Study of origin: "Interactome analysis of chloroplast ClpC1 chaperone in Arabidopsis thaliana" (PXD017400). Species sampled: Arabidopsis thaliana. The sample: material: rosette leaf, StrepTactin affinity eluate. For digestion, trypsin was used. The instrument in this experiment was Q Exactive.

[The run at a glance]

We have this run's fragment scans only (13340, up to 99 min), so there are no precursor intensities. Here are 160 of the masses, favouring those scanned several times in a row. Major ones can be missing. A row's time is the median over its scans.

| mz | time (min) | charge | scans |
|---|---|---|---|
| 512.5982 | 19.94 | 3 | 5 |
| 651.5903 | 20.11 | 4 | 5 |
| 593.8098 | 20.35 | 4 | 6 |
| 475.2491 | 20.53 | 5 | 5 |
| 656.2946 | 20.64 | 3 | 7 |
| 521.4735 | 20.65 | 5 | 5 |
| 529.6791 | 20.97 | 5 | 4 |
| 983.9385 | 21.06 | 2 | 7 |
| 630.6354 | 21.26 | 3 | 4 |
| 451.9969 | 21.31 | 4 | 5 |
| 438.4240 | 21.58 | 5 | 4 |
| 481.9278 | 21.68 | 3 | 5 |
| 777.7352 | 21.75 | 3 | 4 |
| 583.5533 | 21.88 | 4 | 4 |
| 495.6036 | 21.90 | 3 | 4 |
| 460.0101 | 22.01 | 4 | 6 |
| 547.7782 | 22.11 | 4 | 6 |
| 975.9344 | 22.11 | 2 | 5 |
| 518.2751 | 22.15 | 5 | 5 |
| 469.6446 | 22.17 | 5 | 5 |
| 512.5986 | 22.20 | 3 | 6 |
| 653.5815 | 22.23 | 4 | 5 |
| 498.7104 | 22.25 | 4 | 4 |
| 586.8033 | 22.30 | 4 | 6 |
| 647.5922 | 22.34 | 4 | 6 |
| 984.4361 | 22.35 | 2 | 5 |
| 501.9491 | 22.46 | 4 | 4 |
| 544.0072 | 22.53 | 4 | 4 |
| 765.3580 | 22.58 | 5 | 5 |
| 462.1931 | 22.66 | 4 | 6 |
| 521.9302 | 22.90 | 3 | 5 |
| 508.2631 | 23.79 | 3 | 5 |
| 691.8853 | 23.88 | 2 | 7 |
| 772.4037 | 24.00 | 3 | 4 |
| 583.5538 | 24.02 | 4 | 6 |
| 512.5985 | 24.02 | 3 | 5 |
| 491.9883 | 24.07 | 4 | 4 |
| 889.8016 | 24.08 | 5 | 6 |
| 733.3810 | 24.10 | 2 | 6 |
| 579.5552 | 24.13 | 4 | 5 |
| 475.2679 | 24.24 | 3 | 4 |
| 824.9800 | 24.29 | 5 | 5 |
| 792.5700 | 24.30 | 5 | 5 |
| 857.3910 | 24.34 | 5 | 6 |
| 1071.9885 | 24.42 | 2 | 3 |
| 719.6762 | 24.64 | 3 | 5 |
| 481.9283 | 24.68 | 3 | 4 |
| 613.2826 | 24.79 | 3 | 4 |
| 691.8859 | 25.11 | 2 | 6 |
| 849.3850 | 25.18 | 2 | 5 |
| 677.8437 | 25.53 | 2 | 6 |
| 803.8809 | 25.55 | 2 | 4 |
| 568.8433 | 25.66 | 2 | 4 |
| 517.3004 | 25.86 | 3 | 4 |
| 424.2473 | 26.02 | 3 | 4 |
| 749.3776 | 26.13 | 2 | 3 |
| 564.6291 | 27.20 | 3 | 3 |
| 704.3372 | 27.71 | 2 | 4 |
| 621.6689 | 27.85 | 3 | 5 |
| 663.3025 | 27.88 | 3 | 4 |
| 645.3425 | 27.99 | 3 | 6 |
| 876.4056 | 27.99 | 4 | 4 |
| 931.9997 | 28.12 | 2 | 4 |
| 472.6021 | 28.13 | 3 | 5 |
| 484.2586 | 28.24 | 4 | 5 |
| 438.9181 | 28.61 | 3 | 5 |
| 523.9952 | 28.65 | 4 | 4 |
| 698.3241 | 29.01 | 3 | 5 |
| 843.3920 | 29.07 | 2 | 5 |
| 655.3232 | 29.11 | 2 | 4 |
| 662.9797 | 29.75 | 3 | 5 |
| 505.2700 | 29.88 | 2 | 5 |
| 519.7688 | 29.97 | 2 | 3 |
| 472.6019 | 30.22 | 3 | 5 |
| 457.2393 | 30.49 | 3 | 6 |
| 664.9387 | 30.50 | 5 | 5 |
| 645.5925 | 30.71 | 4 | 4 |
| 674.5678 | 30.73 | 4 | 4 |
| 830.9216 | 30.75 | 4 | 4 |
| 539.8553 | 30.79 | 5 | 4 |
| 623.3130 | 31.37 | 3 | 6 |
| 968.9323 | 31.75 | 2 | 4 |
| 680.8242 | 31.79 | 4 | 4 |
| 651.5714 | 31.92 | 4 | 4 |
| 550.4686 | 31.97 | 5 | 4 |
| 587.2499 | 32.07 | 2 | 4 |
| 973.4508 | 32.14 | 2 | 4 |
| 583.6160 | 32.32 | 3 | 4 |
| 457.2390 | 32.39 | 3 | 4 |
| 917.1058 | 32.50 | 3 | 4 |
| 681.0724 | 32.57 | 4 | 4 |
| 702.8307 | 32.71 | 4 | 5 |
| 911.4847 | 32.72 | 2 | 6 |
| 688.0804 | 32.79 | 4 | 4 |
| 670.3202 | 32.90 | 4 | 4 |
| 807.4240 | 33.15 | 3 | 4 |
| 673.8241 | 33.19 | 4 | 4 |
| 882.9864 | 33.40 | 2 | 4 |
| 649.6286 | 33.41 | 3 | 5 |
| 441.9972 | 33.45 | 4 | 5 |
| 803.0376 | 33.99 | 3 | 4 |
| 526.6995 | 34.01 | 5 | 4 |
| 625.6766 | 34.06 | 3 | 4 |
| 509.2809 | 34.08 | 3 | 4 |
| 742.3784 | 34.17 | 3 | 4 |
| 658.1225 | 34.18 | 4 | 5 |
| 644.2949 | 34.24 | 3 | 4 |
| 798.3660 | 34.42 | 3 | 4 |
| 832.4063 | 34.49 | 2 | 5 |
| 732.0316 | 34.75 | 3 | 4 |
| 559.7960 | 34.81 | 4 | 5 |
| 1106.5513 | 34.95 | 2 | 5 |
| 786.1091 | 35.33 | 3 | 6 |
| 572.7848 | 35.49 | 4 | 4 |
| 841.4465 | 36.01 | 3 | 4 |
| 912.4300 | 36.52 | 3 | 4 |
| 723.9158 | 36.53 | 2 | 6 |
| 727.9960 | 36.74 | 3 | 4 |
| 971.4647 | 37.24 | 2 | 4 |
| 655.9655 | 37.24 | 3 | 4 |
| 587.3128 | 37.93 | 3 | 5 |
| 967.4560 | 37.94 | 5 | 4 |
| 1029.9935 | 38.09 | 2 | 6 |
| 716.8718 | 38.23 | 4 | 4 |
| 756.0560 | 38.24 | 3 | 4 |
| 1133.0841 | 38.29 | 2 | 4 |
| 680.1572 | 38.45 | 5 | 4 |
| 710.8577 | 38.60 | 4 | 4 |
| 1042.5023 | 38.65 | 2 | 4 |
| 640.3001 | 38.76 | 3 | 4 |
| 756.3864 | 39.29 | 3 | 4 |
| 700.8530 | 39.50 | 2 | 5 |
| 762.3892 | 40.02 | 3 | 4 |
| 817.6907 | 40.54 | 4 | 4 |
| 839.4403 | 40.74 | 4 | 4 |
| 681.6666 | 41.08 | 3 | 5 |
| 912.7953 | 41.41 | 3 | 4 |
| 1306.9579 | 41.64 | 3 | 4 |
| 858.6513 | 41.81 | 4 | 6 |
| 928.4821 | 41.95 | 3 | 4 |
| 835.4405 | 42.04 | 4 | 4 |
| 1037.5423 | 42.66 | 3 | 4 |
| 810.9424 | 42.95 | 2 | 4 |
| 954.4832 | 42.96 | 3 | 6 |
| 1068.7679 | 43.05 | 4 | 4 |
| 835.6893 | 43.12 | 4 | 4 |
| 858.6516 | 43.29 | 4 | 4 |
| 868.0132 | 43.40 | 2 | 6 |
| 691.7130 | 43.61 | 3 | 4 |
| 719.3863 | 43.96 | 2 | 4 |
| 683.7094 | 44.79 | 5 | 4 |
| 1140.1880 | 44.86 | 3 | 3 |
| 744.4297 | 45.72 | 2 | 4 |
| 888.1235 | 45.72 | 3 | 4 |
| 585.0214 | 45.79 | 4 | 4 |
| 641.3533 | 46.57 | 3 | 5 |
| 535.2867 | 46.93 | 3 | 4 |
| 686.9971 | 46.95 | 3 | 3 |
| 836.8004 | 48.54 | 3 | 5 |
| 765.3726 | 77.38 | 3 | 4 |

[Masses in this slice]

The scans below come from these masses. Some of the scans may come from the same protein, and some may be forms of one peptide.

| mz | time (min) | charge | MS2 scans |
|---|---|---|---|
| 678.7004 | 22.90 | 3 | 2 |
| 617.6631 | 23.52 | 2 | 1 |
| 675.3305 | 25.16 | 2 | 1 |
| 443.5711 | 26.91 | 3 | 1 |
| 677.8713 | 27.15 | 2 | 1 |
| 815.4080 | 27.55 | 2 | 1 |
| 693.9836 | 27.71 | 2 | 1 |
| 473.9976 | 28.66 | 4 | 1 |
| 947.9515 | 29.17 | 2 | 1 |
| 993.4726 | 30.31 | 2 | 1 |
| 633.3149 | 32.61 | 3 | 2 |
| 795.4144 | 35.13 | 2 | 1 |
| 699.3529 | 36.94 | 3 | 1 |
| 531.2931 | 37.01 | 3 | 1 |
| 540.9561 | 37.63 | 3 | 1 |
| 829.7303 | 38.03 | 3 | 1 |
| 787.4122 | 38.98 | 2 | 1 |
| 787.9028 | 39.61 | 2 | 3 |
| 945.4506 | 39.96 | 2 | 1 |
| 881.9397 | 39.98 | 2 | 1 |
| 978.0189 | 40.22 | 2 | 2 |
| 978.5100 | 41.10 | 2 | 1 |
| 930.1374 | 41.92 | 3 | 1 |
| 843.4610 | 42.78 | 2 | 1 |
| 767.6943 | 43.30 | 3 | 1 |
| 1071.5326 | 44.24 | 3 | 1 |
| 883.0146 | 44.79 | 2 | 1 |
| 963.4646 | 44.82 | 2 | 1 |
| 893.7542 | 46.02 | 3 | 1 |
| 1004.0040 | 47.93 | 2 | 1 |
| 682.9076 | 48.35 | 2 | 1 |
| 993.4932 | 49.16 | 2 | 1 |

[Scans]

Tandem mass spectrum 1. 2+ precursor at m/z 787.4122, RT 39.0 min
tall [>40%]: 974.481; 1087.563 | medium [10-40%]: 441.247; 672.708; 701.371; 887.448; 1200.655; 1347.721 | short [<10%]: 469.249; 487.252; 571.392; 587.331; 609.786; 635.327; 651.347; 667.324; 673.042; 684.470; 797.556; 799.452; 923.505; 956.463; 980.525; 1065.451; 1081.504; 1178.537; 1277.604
Assignment: EPFLISWNGVQQR (prob. 99%)
Protein: At4g22010 (SKS4, O65449)
Fragment ions:
469.249,b4-H2O
487.252,b4
587.331,y5
701.371,y6
887.448,y7
956.463,y8-H2O
974.481,y8
1087.563,y9
1200.655,y10
1347.721,y11

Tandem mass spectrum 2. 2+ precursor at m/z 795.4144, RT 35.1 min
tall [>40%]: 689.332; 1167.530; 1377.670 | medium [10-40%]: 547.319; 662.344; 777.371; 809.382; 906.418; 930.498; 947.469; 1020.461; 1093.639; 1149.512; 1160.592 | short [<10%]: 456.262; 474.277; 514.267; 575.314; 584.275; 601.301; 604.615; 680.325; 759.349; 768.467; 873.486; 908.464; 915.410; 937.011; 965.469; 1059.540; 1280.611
Assignment: VIPIFNEN[Deamidated]DAISTR (prob. 99%)
Protein: Delta-1-pyrroline-5-carboxylate synthase A (P5CSA, P54887)
Fragment ions:
547.319,y5
584.275,y10++
601.301,internal PIFNE
662.344,y6
680.325,y12-H2O++
689.332,y12++
759.349,y7-H2O
777.371,y7
906.418,y8
1020.461,y9
1149.512,y10-H2O
1167.530,y10
1280.611,y11
1377.670,y12

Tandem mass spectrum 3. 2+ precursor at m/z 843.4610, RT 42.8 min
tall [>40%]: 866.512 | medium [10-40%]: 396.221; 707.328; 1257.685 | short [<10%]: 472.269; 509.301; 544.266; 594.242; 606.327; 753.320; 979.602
Assignment: SDLIDYIPGVAAINPK (prob. 90%)
Protein: UDP-glycosyltransferase 86A2 (UGT86A2, Q9ZUV0)
Fragment ions:
544.266,b5
707.328,b6
866.512,y9
979.602,y10
1257.685,y12

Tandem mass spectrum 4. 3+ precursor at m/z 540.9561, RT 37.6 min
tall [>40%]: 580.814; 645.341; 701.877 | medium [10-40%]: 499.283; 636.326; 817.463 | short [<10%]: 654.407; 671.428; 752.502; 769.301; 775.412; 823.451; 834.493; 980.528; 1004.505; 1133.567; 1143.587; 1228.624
Assignment: AFLEYYYLNLRR (prob. 99%)
Protein: Peptidase A1 domain-containing protein (AXX17_At3g46910, A0A178VK55)
Fragment ions:
499.283,y7++
580.814,y8++
636.326,y9-H2O++
645.341,y9++
654.407,y5-NH3
671.428,y5
701.877,y10++
775.412,y11++
817.463,y6-NH3
834.493,y6
980.528,y7-NH3
1143.587,y8-NH3

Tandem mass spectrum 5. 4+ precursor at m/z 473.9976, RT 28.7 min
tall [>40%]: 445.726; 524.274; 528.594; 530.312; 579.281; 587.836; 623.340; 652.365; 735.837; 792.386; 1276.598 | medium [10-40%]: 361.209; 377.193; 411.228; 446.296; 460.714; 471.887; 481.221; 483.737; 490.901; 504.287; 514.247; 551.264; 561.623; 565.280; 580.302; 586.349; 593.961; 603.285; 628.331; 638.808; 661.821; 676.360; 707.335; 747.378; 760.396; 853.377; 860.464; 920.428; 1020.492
Assignment: IPVLGHADGIC[Carbamidomethyl]HVYVDK (prob. 99%)
Protein: Delta-1-pyrroline-5-carboxylate synthase A (P5CSA, P54887) (or a close relative)
Fragment ions:
361.209,y3
445.726,y16++++
460.714,y7++
471.887,y12+++
490.901,y13+++
524.274,y4
528.594,y14+++
561.623,y15+++
593.961,y16+++
603.285,y10++
623.340,y5
638.808,y11++
676.360,b13-H2O++
707.335,y12++
735.837,y13++
760.396,y6
792.386,y14++
860.464,b9
920.428,y7
1276.598,y11

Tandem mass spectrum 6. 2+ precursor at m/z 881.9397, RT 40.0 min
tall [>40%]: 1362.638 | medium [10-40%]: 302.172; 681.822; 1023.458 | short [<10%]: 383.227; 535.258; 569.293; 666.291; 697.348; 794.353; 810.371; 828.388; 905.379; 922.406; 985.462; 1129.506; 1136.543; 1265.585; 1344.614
Assignment: SLTVPELTQQMWDSK (prob. 99%)
Protein: Tubulin beta-5 chain (TUBB5, P29513) (or a close relative)
Fragment ions:
302.172,b3
383.227,b4-H2O
569.293,internal PELTQ
666.291,y5
681.822,y11++
697.348,internal PELTQQ
794.353,y6
905.379,y7-NH3
922.406,y7
1023.458,y8
1136.543,y9
1265.585,y10
1362.638,y11

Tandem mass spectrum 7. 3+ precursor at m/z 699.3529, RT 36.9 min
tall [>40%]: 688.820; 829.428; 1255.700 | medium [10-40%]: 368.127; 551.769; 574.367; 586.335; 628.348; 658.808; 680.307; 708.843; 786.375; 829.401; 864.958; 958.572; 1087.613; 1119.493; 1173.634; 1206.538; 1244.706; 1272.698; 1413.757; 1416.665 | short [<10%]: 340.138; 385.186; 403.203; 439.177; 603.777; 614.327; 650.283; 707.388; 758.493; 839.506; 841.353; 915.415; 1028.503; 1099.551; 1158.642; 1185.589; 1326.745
Assignment: M[Oxidation]GYAPFSAPAEEAAISALKR (prob. 90%)
Protein: Probable elongation factor 1-gamma 2 (At1g57720, Q9FVT2)
Fragment ions:
340.138,a3
368.127,b3
574.367,y5
628.348,y12++
707.388,y14++
758.493,y7
841.353,b8
864.958,y17++
958.572,y9
1087.613,y10
1158.642,y11
1255.700,y12
1326.745,y13
1413.757,y14

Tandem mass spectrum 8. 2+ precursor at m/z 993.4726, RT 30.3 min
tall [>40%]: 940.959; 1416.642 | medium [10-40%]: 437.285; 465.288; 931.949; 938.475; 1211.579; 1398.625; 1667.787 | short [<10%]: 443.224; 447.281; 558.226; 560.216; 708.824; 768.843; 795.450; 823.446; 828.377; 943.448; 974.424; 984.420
Assignment: none found

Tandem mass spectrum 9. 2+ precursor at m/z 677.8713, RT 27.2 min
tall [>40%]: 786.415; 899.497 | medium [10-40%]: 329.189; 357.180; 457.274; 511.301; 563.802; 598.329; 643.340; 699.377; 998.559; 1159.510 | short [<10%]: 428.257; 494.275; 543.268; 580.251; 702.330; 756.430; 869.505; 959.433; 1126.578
Assignment: GADLVLSTSPPAAR (prob. 90%)
Protein: Small ribosomal subunit protein bS20c (AT9943_LOCUS11094, A0A7G2ELT2)
Fragment ions:
357.180,b4
494.275,y5-NH3
511.301,y5
598.329,y6
699.377,y7
786.415,y8
899.497,y9
998.559,y10

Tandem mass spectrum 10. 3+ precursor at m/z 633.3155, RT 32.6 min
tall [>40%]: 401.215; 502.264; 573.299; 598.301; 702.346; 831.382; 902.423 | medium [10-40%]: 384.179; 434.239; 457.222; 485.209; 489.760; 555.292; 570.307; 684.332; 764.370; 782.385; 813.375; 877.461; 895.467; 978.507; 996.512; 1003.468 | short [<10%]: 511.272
Assignment: AEFHLPSITAEEATPER (prob. 99%)
Protein: AP-1 complex subunit mu-2 (AP1M2, O22715)
Fragment ions:
401.215,y3
457.222,a4
485.209,b4
489.760,b9-H2O++
502.264,y4
555.292,y5-H2O
570.307,a5
573.299,y5
598.301,b5
684.332,y6-H2O
702.346,y6
764.370,b7-H2O
782.385,b7
813.375,y7-H2O
831.382,y7
877.461,b8-H2O
895.467,b8
902.423,y8
978.507,b9-H2O
996.512,b9
1003.468,y9

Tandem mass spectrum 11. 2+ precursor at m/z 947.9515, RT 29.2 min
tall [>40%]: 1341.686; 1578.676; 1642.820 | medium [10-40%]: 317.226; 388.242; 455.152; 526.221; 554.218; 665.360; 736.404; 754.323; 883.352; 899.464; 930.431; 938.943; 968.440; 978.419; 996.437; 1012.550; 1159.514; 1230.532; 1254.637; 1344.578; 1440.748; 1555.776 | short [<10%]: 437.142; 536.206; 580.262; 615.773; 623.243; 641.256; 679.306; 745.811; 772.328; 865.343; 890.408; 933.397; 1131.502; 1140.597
Assignment: DHSDVSNQLYANYAIGK (prob. 99%)
Protein: V-type proton ATPase subunit B3 (VHA-B3, Q8W4E2) (or a close relative)
Fragment ions:
437.142,b4-H2O
455.152,b4
536.206,b5-H2O
554.218,b5
580.262,b10++
615.773,b11++
623.243,b6-H2O
641.256,b6
665.360,y6
736.404,y7
745.811,b13-NH3++
754.323,b13++
865.343,b8-H2O
883.352,b8
899.464,y8
938.943,precursor-H2O++
968.440,a9
978.419,b9-H2O
996.437,b9
1012.550,y9
1131.502,a10
1140.597,y10
1159.514,b10
1230.532,b11
1254.637,y11
1341.686,y12
1344.578,b12
1440.748,y13
1555.776,y14
1578.676,b14
1642.820,y15

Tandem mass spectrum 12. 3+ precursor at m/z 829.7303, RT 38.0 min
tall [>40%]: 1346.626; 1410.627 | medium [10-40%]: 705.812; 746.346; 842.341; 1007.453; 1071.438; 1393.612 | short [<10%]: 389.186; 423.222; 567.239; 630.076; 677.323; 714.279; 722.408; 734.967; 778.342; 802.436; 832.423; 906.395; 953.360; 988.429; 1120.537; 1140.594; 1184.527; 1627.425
Assignment: GSQQYISLTVPELTQQM[Oxidation]W[Dioxidation]DSK (prob. 40%)
Protein: Tubulin beta-5 chain (TUBB5, P29513), if the peptide is right
Fragment ions:
567.239,y4
677.323,b6
705.812,y11++
714.279,y5
746.346,b7-H2O
778.342,y6-CH4SO
842.341,y6
906.395,y7-CH4SO
953.360,y7-NH3
1071.438,y8
1184.527,y9
1346.626,y11-CH4SO
1393.612,y11-NH3
1410.627,y11

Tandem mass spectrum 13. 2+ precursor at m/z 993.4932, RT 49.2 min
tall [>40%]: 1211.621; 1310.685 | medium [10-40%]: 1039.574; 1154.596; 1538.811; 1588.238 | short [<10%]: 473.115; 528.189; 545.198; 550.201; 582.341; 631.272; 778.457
Assignment: EGNFDLVGN[Deamidated]NFPVFFIR (prob. 90%)
Protein: Catalase-2 (CAT2, P25819)
Fragment ions:
545.198,b5-H2O
582.341,y4
778.457,y6
1039.574,y8
1154.596,y9
1211.621,y10
1310.685,y11
1538.811,y13

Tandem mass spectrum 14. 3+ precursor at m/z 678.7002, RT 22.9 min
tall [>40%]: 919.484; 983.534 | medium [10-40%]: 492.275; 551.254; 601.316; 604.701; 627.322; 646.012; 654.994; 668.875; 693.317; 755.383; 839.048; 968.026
Assignment: VPSNSNVGPAKPALTPEEVK (prob. 90%)
Protein: ubiquitinyl hydrolase 1 (AT9943_LOCUS350, A0A7G2DRW9)
Fragment ions:
492.275,y9++
601.316,y5
668.875,y13++
755.383,b8
919.484,y18++
968.026,y19++
983.534,y9

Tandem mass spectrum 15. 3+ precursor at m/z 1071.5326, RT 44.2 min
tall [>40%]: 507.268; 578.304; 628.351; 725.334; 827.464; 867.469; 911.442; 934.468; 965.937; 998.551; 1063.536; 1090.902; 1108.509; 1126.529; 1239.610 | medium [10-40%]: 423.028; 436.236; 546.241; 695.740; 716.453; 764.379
Assignment: IPGVFNLGSIPTSPSGGNGGYLQSSVM[Oxidation]AANFR as its M+1 isotope (prob. 60%) or IPGVFNLGSIPTSPSGGN[Deamidated]GGYLQSSVM[Oxidation]AANFR (prob. 30%)
Deamidation and a 13C precursor both add about 1 Da.
Protein: At4g22010 (SKS4, O65449)
Fragment ions for the leading candidate:
436.236,y3
507.268,y4
578.304,y5
628.351,b6
725.334,y6
867.469,b9-H2O
911.442,y8
934.468,y9-CH4SO
998.551,b10
1108.509,y10-H2O
1126.529,y10
1239.610,y11

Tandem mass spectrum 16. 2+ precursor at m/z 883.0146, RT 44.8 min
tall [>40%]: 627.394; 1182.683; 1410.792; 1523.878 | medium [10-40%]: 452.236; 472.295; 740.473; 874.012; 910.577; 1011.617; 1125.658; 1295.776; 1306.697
Assignment: QIIDLGNTGLLPLEIR (prob. 99%)
Protein: Selenium-binding protein 2 (SBP2, Q93WN0)
Fragment ions:
627.394,y5
740.473,y6
874.012,precursor-H2O++
910.577,y8
1011.617,y9
1125.658,y10
1182.683,y11
1295.776,y12
1410.792,y13
1523.878,y14

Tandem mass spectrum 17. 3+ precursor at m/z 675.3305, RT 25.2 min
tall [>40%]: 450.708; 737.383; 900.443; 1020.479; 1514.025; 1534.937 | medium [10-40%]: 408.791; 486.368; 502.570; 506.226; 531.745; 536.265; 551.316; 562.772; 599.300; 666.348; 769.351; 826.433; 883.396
Assignment: KDHSDVSNQLYAN[Deamidated]YAIGK (prob. 90%)
Protein: V-type proton ATPase subunit B3 (VHA-B3, Q8W4E2) (or a close relative)
Fragment ions:
506.226,b9++
551.316,y5
562.772,b10++
666.348,y6
737.383,y7
769.351,b7
883.396,b8
900.443,y8

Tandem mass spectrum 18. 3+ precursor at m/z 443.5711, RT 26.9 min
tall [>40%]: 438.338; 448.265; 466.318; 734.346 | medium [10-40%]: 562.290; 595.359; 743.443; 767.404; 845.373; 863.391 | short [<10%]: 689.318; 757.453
Assignment: RLPVEGDNPFGK (prob. 90%)
Protein: Vacuolar protein sorting-associated protein 35A (VPS35A, Q7X659)
Fragment ions:
466.318,b4
562.290,y5
595.359,b5
734.346,y7
767.404,b7
845.373,y8-H2O
863.391,y8

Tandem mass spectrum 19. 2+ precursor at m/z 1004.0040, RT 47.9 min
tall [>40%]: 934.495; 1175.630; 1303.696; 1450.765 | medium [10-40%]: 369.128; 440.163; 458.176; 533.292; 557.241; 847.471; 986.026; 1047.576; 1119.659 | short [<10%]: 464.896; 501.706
Assignment: [Gln->pyro-Glu]-QGMSAVFQQLSSGAVTSGLR (prob. 90%)
Protein: Cyclase-associated protein 1 (CAP1, O65902)
Fragment ions:
369.128,b4-H2O
440.163,b5-H2O
458.176,b5
557.241,b6
847.471,y9
934.495,y10
1047.576,y11
1175.630,y12
1303.696,y13
1450.765,y14

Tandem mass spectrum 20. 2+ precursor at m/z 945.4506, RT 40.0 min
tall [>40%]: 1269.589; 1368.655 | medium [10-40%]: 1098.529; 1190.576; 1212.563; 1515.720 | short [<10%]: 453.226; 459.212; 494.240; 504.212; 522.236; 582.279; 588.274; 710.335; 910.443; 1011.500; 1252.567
Assignment: MAATFVGNSTSIQEMFR (prob. 99%)
Protein: Tubulin beta-5 chain (TUBB5, P29513)
Fragment ions:
453.226,y3
494.240,a5
522.236,b5
710.335,y5
910.443,y7
1011.500,y8
1098.529,y9
1212.563,y10
1252.567,y11-NH3
1269.589,y11
1368.655,y12
1515.720,y13

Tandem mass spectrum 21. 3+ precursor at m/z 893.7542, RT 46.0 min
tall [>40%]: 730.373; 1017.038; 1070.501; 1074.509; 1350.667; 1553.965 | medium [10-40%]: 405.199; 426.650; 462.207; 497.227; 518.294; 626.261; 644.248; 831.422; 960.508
Assignment: [Gln->pyro-Glu]-QAVQSM[Oxidation]VQQAMQYIDQTPDIETR (prob. 90%)
Protein: 26S proteasome non-ATPase regulatory subunit 12 homolog A (RPN5A, Q9FIB6)
Fragment ions:
518.294,y4
626.261,b6-H2O
730.373,y6
831.422,y7
1070.501,b10
1074.509,y9
1350.667,y11

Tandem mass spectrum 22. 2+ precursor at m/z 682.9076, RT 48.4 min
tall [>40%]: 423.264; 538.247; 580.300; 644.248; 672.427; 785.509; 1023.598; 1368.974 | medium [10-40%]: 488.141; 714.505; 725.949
Assignment: unidentified

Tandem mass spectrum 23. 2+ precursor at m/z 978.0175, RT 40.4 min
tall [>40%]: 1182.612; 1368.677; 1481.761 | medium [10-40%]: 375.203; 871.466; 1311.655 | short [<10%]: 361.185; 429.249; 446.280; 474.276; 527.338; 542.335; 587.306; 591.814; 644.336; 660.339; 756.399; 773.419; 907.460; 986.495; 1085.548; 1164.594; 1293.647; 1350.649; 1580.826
Assignment: IFNVLGEPVDNLGPVDTR (prob. 99%)
Protein: ATP synthase subunit beta, chloroplastic (atpB, P19366)
Fragment ions:
361.185,internal FNV
375.203,b3
446.280,a4
474.276,b4
591.814,y11++
644.336,y6
756.399,b7-NH3
773.419,b7
871.466,y8
986.495,y9
1085.548,y10
1164.594,y11-H2O
1182.612,y11
1293.647,y12-H2O
1311.655,y12
1368.677,y13
1481.761,y14
1580.826,y15

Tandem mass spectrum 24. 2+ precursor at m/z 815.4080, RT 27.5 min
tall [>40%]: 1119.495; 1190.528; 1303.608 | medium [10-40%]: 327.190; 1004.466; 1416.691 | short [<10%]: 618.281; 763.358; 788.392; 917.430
Assignment: NVIIAN[Deamidated]SEGIQEADR (prob. 99%)
Protein: Glucose-1-phosphate adenylyltransferase large subunit 1, chloroplastic (ADG2, P55229)
Fragment ions:
618.281,y5
788.392,y7
917.430,y8
1004.466,y9
1119.495,y10
1190.528,y11
1303.608,y12
1416.691,y13

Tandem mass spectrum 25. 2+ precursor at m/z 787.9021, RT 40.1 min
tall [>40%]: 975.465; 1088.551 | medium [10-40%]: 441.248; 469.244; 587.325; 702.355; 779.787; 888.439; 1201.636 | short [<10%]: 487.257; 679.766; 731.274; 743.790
Against scan 1, the neutral mass is about 0.98 Da heavier. Shared peaks include scan 1's b4 and y5. Moved by the same mass: that scan's y6 to 702.355, y7 to 888.439, y8 to 975.465, y9 to 1088.551, y10 to 1201.636.
Assignment: EPFLISWN[Deamidated]GVQQR (prob. 99%)
Protein: At4g22010 (SKS4, O65449)
Fragment ions:
469.244,b4-H2O
487.257,b4
587.325,y5
702.355,y6
888.439,y7
975.465,y8
1088.551,y9
1201.636,y10

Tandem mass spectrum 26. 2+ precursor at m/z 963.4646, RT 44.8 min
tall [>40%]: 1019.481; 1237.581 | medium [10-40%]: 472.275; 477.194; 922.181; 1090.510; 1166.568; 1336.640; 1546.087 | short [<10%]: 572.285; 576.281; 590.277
Assignment: SM[Oxidation]LELVFAPAEEW[Dioxidation]ISR (prob. 35%)
Protein: 15-cis-phytoene desaturase, chloroplastic/chromoplastic (PDS, Q07356), if the peptide is right
Fragment ions:
477.194,b4
572.285,b5-H2O
576.281,y4-NH3
590.277,b5
1019.481,y8
1090.510,y9
1237.581,y10
1336.640,y11

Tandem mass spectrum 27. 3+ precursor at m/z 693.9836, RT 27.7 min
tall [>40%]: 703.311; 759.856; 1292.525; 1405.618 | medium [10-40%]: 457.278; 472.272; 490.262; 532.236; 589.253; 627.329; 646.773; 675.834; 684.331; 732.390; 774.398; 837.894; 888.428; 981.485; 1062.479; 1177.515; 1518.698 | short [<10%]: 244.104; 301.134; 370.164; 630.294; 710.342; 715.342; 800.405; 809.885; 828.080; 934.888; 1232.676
Assignment: SSSGSGVILDDC[Propionamide]NFHESVR (prob. 90%)
Protein: AP-4 complex subunit mu (AP4M, Q9SB50)
Fragment ions:
490.262,y4
589.253,y9++
627.329,y5
646.773,y10++
703.311,y11++
759.856,y12++
774.398,y6
837.894,y14++
888.428,y7
1062.479,y8
1177.515,y9
1292.525,y10
1405.618,y11
1518.698,y12

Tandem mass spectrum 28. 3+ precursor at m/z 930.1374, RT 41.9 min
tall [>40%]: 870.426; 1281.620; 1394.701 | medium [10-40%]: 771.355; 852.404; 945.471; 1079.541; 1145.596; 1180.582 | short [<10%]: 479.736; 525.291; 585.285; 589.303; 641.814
Assignment: NVYAHWVPEGQIITTNLW[Dioxidation]SAELSK (prob. 35%)
Protein: UDP-glucose 6-dehydrogenase 2 (UGD2, Q9LIA8), if the peptide is right
Fragment ions:
585.285,b5
771.355,b6
852.404,y7
870.426,b7
1079.541,y9
1180.582,y10
1281.620,b11
1394.701,b12

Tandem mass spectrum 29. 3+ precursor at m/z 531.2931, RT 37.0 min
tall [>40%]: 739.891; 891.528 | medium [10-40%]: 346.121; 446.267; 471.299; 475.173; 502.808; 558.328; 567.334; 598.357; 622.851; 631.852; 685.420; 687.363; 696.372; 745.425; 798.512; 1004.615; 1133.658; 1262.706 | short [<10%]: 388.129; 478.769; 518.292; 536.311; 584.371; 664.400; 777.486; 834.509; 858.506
Assignment: LSEEEIGGLKELFK (prob. 99%)
Protein: Calcium-dependent protein kinase 4 (CPK4, Q38869) (or a close relative)
Fragment ions:
446.267,y8++
502.808,y9++
518.292,y4-H2O
536.311,y4
558.328,y10-H2O++
567.334,y10++
622.851,y11-H2O++
631.852,y11++
664.400,y5
687.363,y12-H2O++
696.372,y12++
739.891,y13++
777.486,y6
834.509,y7
891.528,y8
1004.615,y9
1133.658,y10
1262.706,y11

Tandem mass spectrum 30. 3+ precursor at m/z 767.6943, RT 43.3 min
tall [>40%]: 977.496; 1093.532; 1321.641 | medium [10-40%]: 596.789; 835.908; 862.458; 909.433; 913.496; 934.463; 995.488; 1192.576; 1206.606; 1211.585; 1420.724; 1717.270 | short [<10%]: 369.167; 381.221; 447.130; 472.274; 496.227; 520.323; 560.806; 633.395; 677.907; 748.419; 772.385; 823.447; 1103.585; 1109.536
Assignment: GPVDDFSYVDLPSHYLDSFK (prob. 90%)
Protein: Starch synthase 2, chloroplastic/amyloplastic (SS2, Q9MAC8)
Fragment ions:
772.385,y6
835.908,y14++
909.433,y7
1093.532,y9
1206.606,y10
1321.641,y11
1420.724,y12

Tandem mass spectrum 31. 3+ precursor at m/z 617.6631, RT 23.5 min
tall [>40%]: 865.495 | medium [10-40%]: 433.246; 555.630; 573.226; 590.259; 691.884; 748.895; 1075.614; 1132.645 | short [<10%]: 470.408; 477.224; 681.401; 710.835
Assignment: VSPANSYGPIPSPRPSPK (prob. 90%)
Protein: IQ domain-containing protein IQM1 (IQM1, O82645)
Fragment ions:
433.246,y8++
555.630,y16+++
590.259,internal PANSYG
681.401,y6
691.884,y13++
748.895,y14++
865.495,y8
1075.614,y10
1132.645,y11

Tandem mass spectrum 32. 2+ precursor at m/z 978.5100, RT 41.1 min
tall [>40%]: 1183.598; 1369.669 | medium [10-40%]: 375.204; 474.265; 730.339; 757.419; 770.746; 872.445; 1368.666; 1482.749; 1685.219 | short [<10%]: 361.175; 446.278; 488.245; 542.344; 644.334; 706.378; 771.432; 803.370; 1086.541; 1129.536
Compared with scan 23, the neutral mass is about 0.98 Da heavier. Recurring here: that scan's b3, b4 and y6. Shifted by that mass: scan 23's y8 to 872.445, y10 to 1086.541, y11 to 1183.598, y13 to 1369.669, y14 to 1482.749.
Assignment: IFNVLGEPVDN[Deamidated]LGPVDTR (prob. 90%)
Protein: ATP synthase subunit beta, chloroplastic (atpB, P19366)
Fragment ions:
375.204,b3
446.278,a4
474.265,b4
644.334,y6
757.419,y7
872.445,y8
1086.541,y10
1183.598,y11
1369.669,y13
1482.749,y14

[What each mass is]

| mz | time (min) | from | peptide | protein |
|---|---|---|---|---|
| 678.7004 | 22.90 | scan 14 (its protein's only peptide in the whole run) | VPSNSNVGPAKPALTPEEVK | ubiquitinyl hydrolase 1 (A0A7G2DRW9) (rests on one peptide) |
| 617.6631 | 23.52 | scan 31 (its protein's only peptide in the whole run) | VSPANSYGPIPSPRPSPK | IQM1 (rests on one peptide) |
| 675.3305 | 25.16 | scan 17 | KDHSDVSNQLYAN[Deamidated]YAIGK | VHA-B3 (or a close relative) |
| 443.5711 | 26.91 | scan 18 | RLPVEGDNPFGK | VPS35A |
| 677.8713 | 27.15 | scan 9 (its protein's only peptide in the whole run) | GADLVLSTSPPAAR | Small ribosomal subunit protein bS20c (A0A7G2ELT2) (rests on one peptide) |
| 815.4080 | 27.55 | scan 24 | NVIIAN[Deamidated]SEGIQEADR | ADG2 |
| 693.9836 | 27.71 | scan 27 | SSSGSGVILDDC[Propionamide]NFHESVR | AP4M |
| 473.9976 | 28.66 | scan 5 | IPVLGHADGIC[Carbamidomethyl]HVYVDK | P5CSA (or a close relative) |
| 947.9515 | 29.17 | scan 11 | DHSDVSNQLYANYAIGK | VHA-B3 (or a close relative) |
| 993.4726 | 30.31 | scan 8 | not assigned | - |
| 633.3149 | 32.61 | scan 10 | AEFHLPSITAEEATPER | AP1M2 |
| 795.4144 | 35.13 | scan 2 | VIPIFNEN[Deamidated]DAISTR | P5CSA |
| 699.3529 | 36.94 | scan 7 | M[Oxidation]GYAPFSAPAEEAAISALKR | At1g57720 |
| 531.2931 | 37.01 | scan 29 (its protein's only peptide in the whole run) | LSEEEIGGLKELFK | CPK4 (or a close relative) (rests on one peptide) |
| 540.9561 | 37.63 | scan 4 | AFLEYYYLNLRR | Peptidase A1 domain-containing protein (A0A178VK55) |
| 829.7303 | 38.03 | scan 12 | GSQQYISLTVPELTQQM[Oxidation]W[Dioxidation]DSK (only a guess) | TUBB5, if the peptide is right |
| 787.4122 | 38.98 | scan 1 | EPFLISWNGVQQR | SKS4 |
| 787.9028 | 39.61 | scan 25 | EPFLISWN[Deamidated]GVQQR | SKS4 |
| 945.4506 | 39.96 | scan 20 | MAATFVGNSTSIQEMFR | TUBB5 |
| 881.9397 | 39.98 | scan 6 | SLTVPELTQQMWDSK | TUBB5 (or a close relative) |
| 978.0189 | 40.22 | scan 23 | IFNVLGEPVDNLGPVDTR | atpB |
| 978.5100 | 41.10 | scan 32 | IFNVLGEPVDN[Deamidated]LGPVDTR | atpB |
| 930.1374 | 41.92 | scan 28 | NVYAHWVPEGQIITTNLW[Dioxidation]SAELSK (only a guess) | UGD2, if the peptide is right |
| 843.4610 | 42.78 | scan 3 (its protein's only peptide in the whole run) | SDLIDYIPGVAAINPK | UGT86A2 (rests on one peptide) |
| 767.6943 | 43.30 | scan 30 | GPVDDFSYVDLPSHYLDSFK | SS2 |
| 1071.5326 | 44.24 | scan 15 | IPGVFNLGSIPTSPSGGNGGYLQSSVM[Oxidation]AANFR as its M+1 isotope (uncertain) | SKS4 |
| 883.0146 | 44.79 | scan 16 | QIIDLGNTGLLPLEIR | SBP2 |
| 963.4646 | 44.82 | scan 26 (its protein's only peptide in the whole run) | SM[Oxidation]LELVFAPAEEW[Dioxidation]ISR (only a guess) | PDS, if the peptide is right (rests on one peptide) |
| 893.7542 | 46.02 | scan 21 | [Gln->pyro-Glu]-QAVQSM[Oxidation]VQQAMQYIDQTPDIETR | RPN5A |
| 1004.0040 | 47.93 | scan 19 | [Gln->pyro-Glu]-QGMSAVFQQLSSGAVTSGLR | CAP1 |
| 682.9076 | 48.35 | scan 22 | not assigned | - |
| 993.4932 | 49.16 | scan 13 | EGNFDLVGN[Deamidated]NFPVFFIR | CAT2 |

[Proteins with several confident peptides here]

- Scans 1, 15 and 25: 2 peptides of At4g22010 (SKS4, O65449). These scans cover residues 76-88 and 386-417 of its 541 residues.
- Scans 2 and 5: 2 peptides of Delta-1-pyrroline-5-carboxylate synthase A (P5CSA, P54887). These scans cover residues 149-162 and 505-521 of its 717 residues. 1 of the peptides could also come from a close relative.
- Scans 6 and 20: 2 peptides of Tubulin beta-5 chain (TUBB5, P29513). These scans cover residues 284-298 and 364-380 of its 449 residues. 1 of the peptides could also come from a close relative. Scan 12 may belong here too.
- Scans 11 and 17: 2 peptides of V-type proton ATPase subunit B3 (VHA-B3, Q8W4E2). These scans cover residues 390-407 of its 487 residues. Each could also come from a close relative.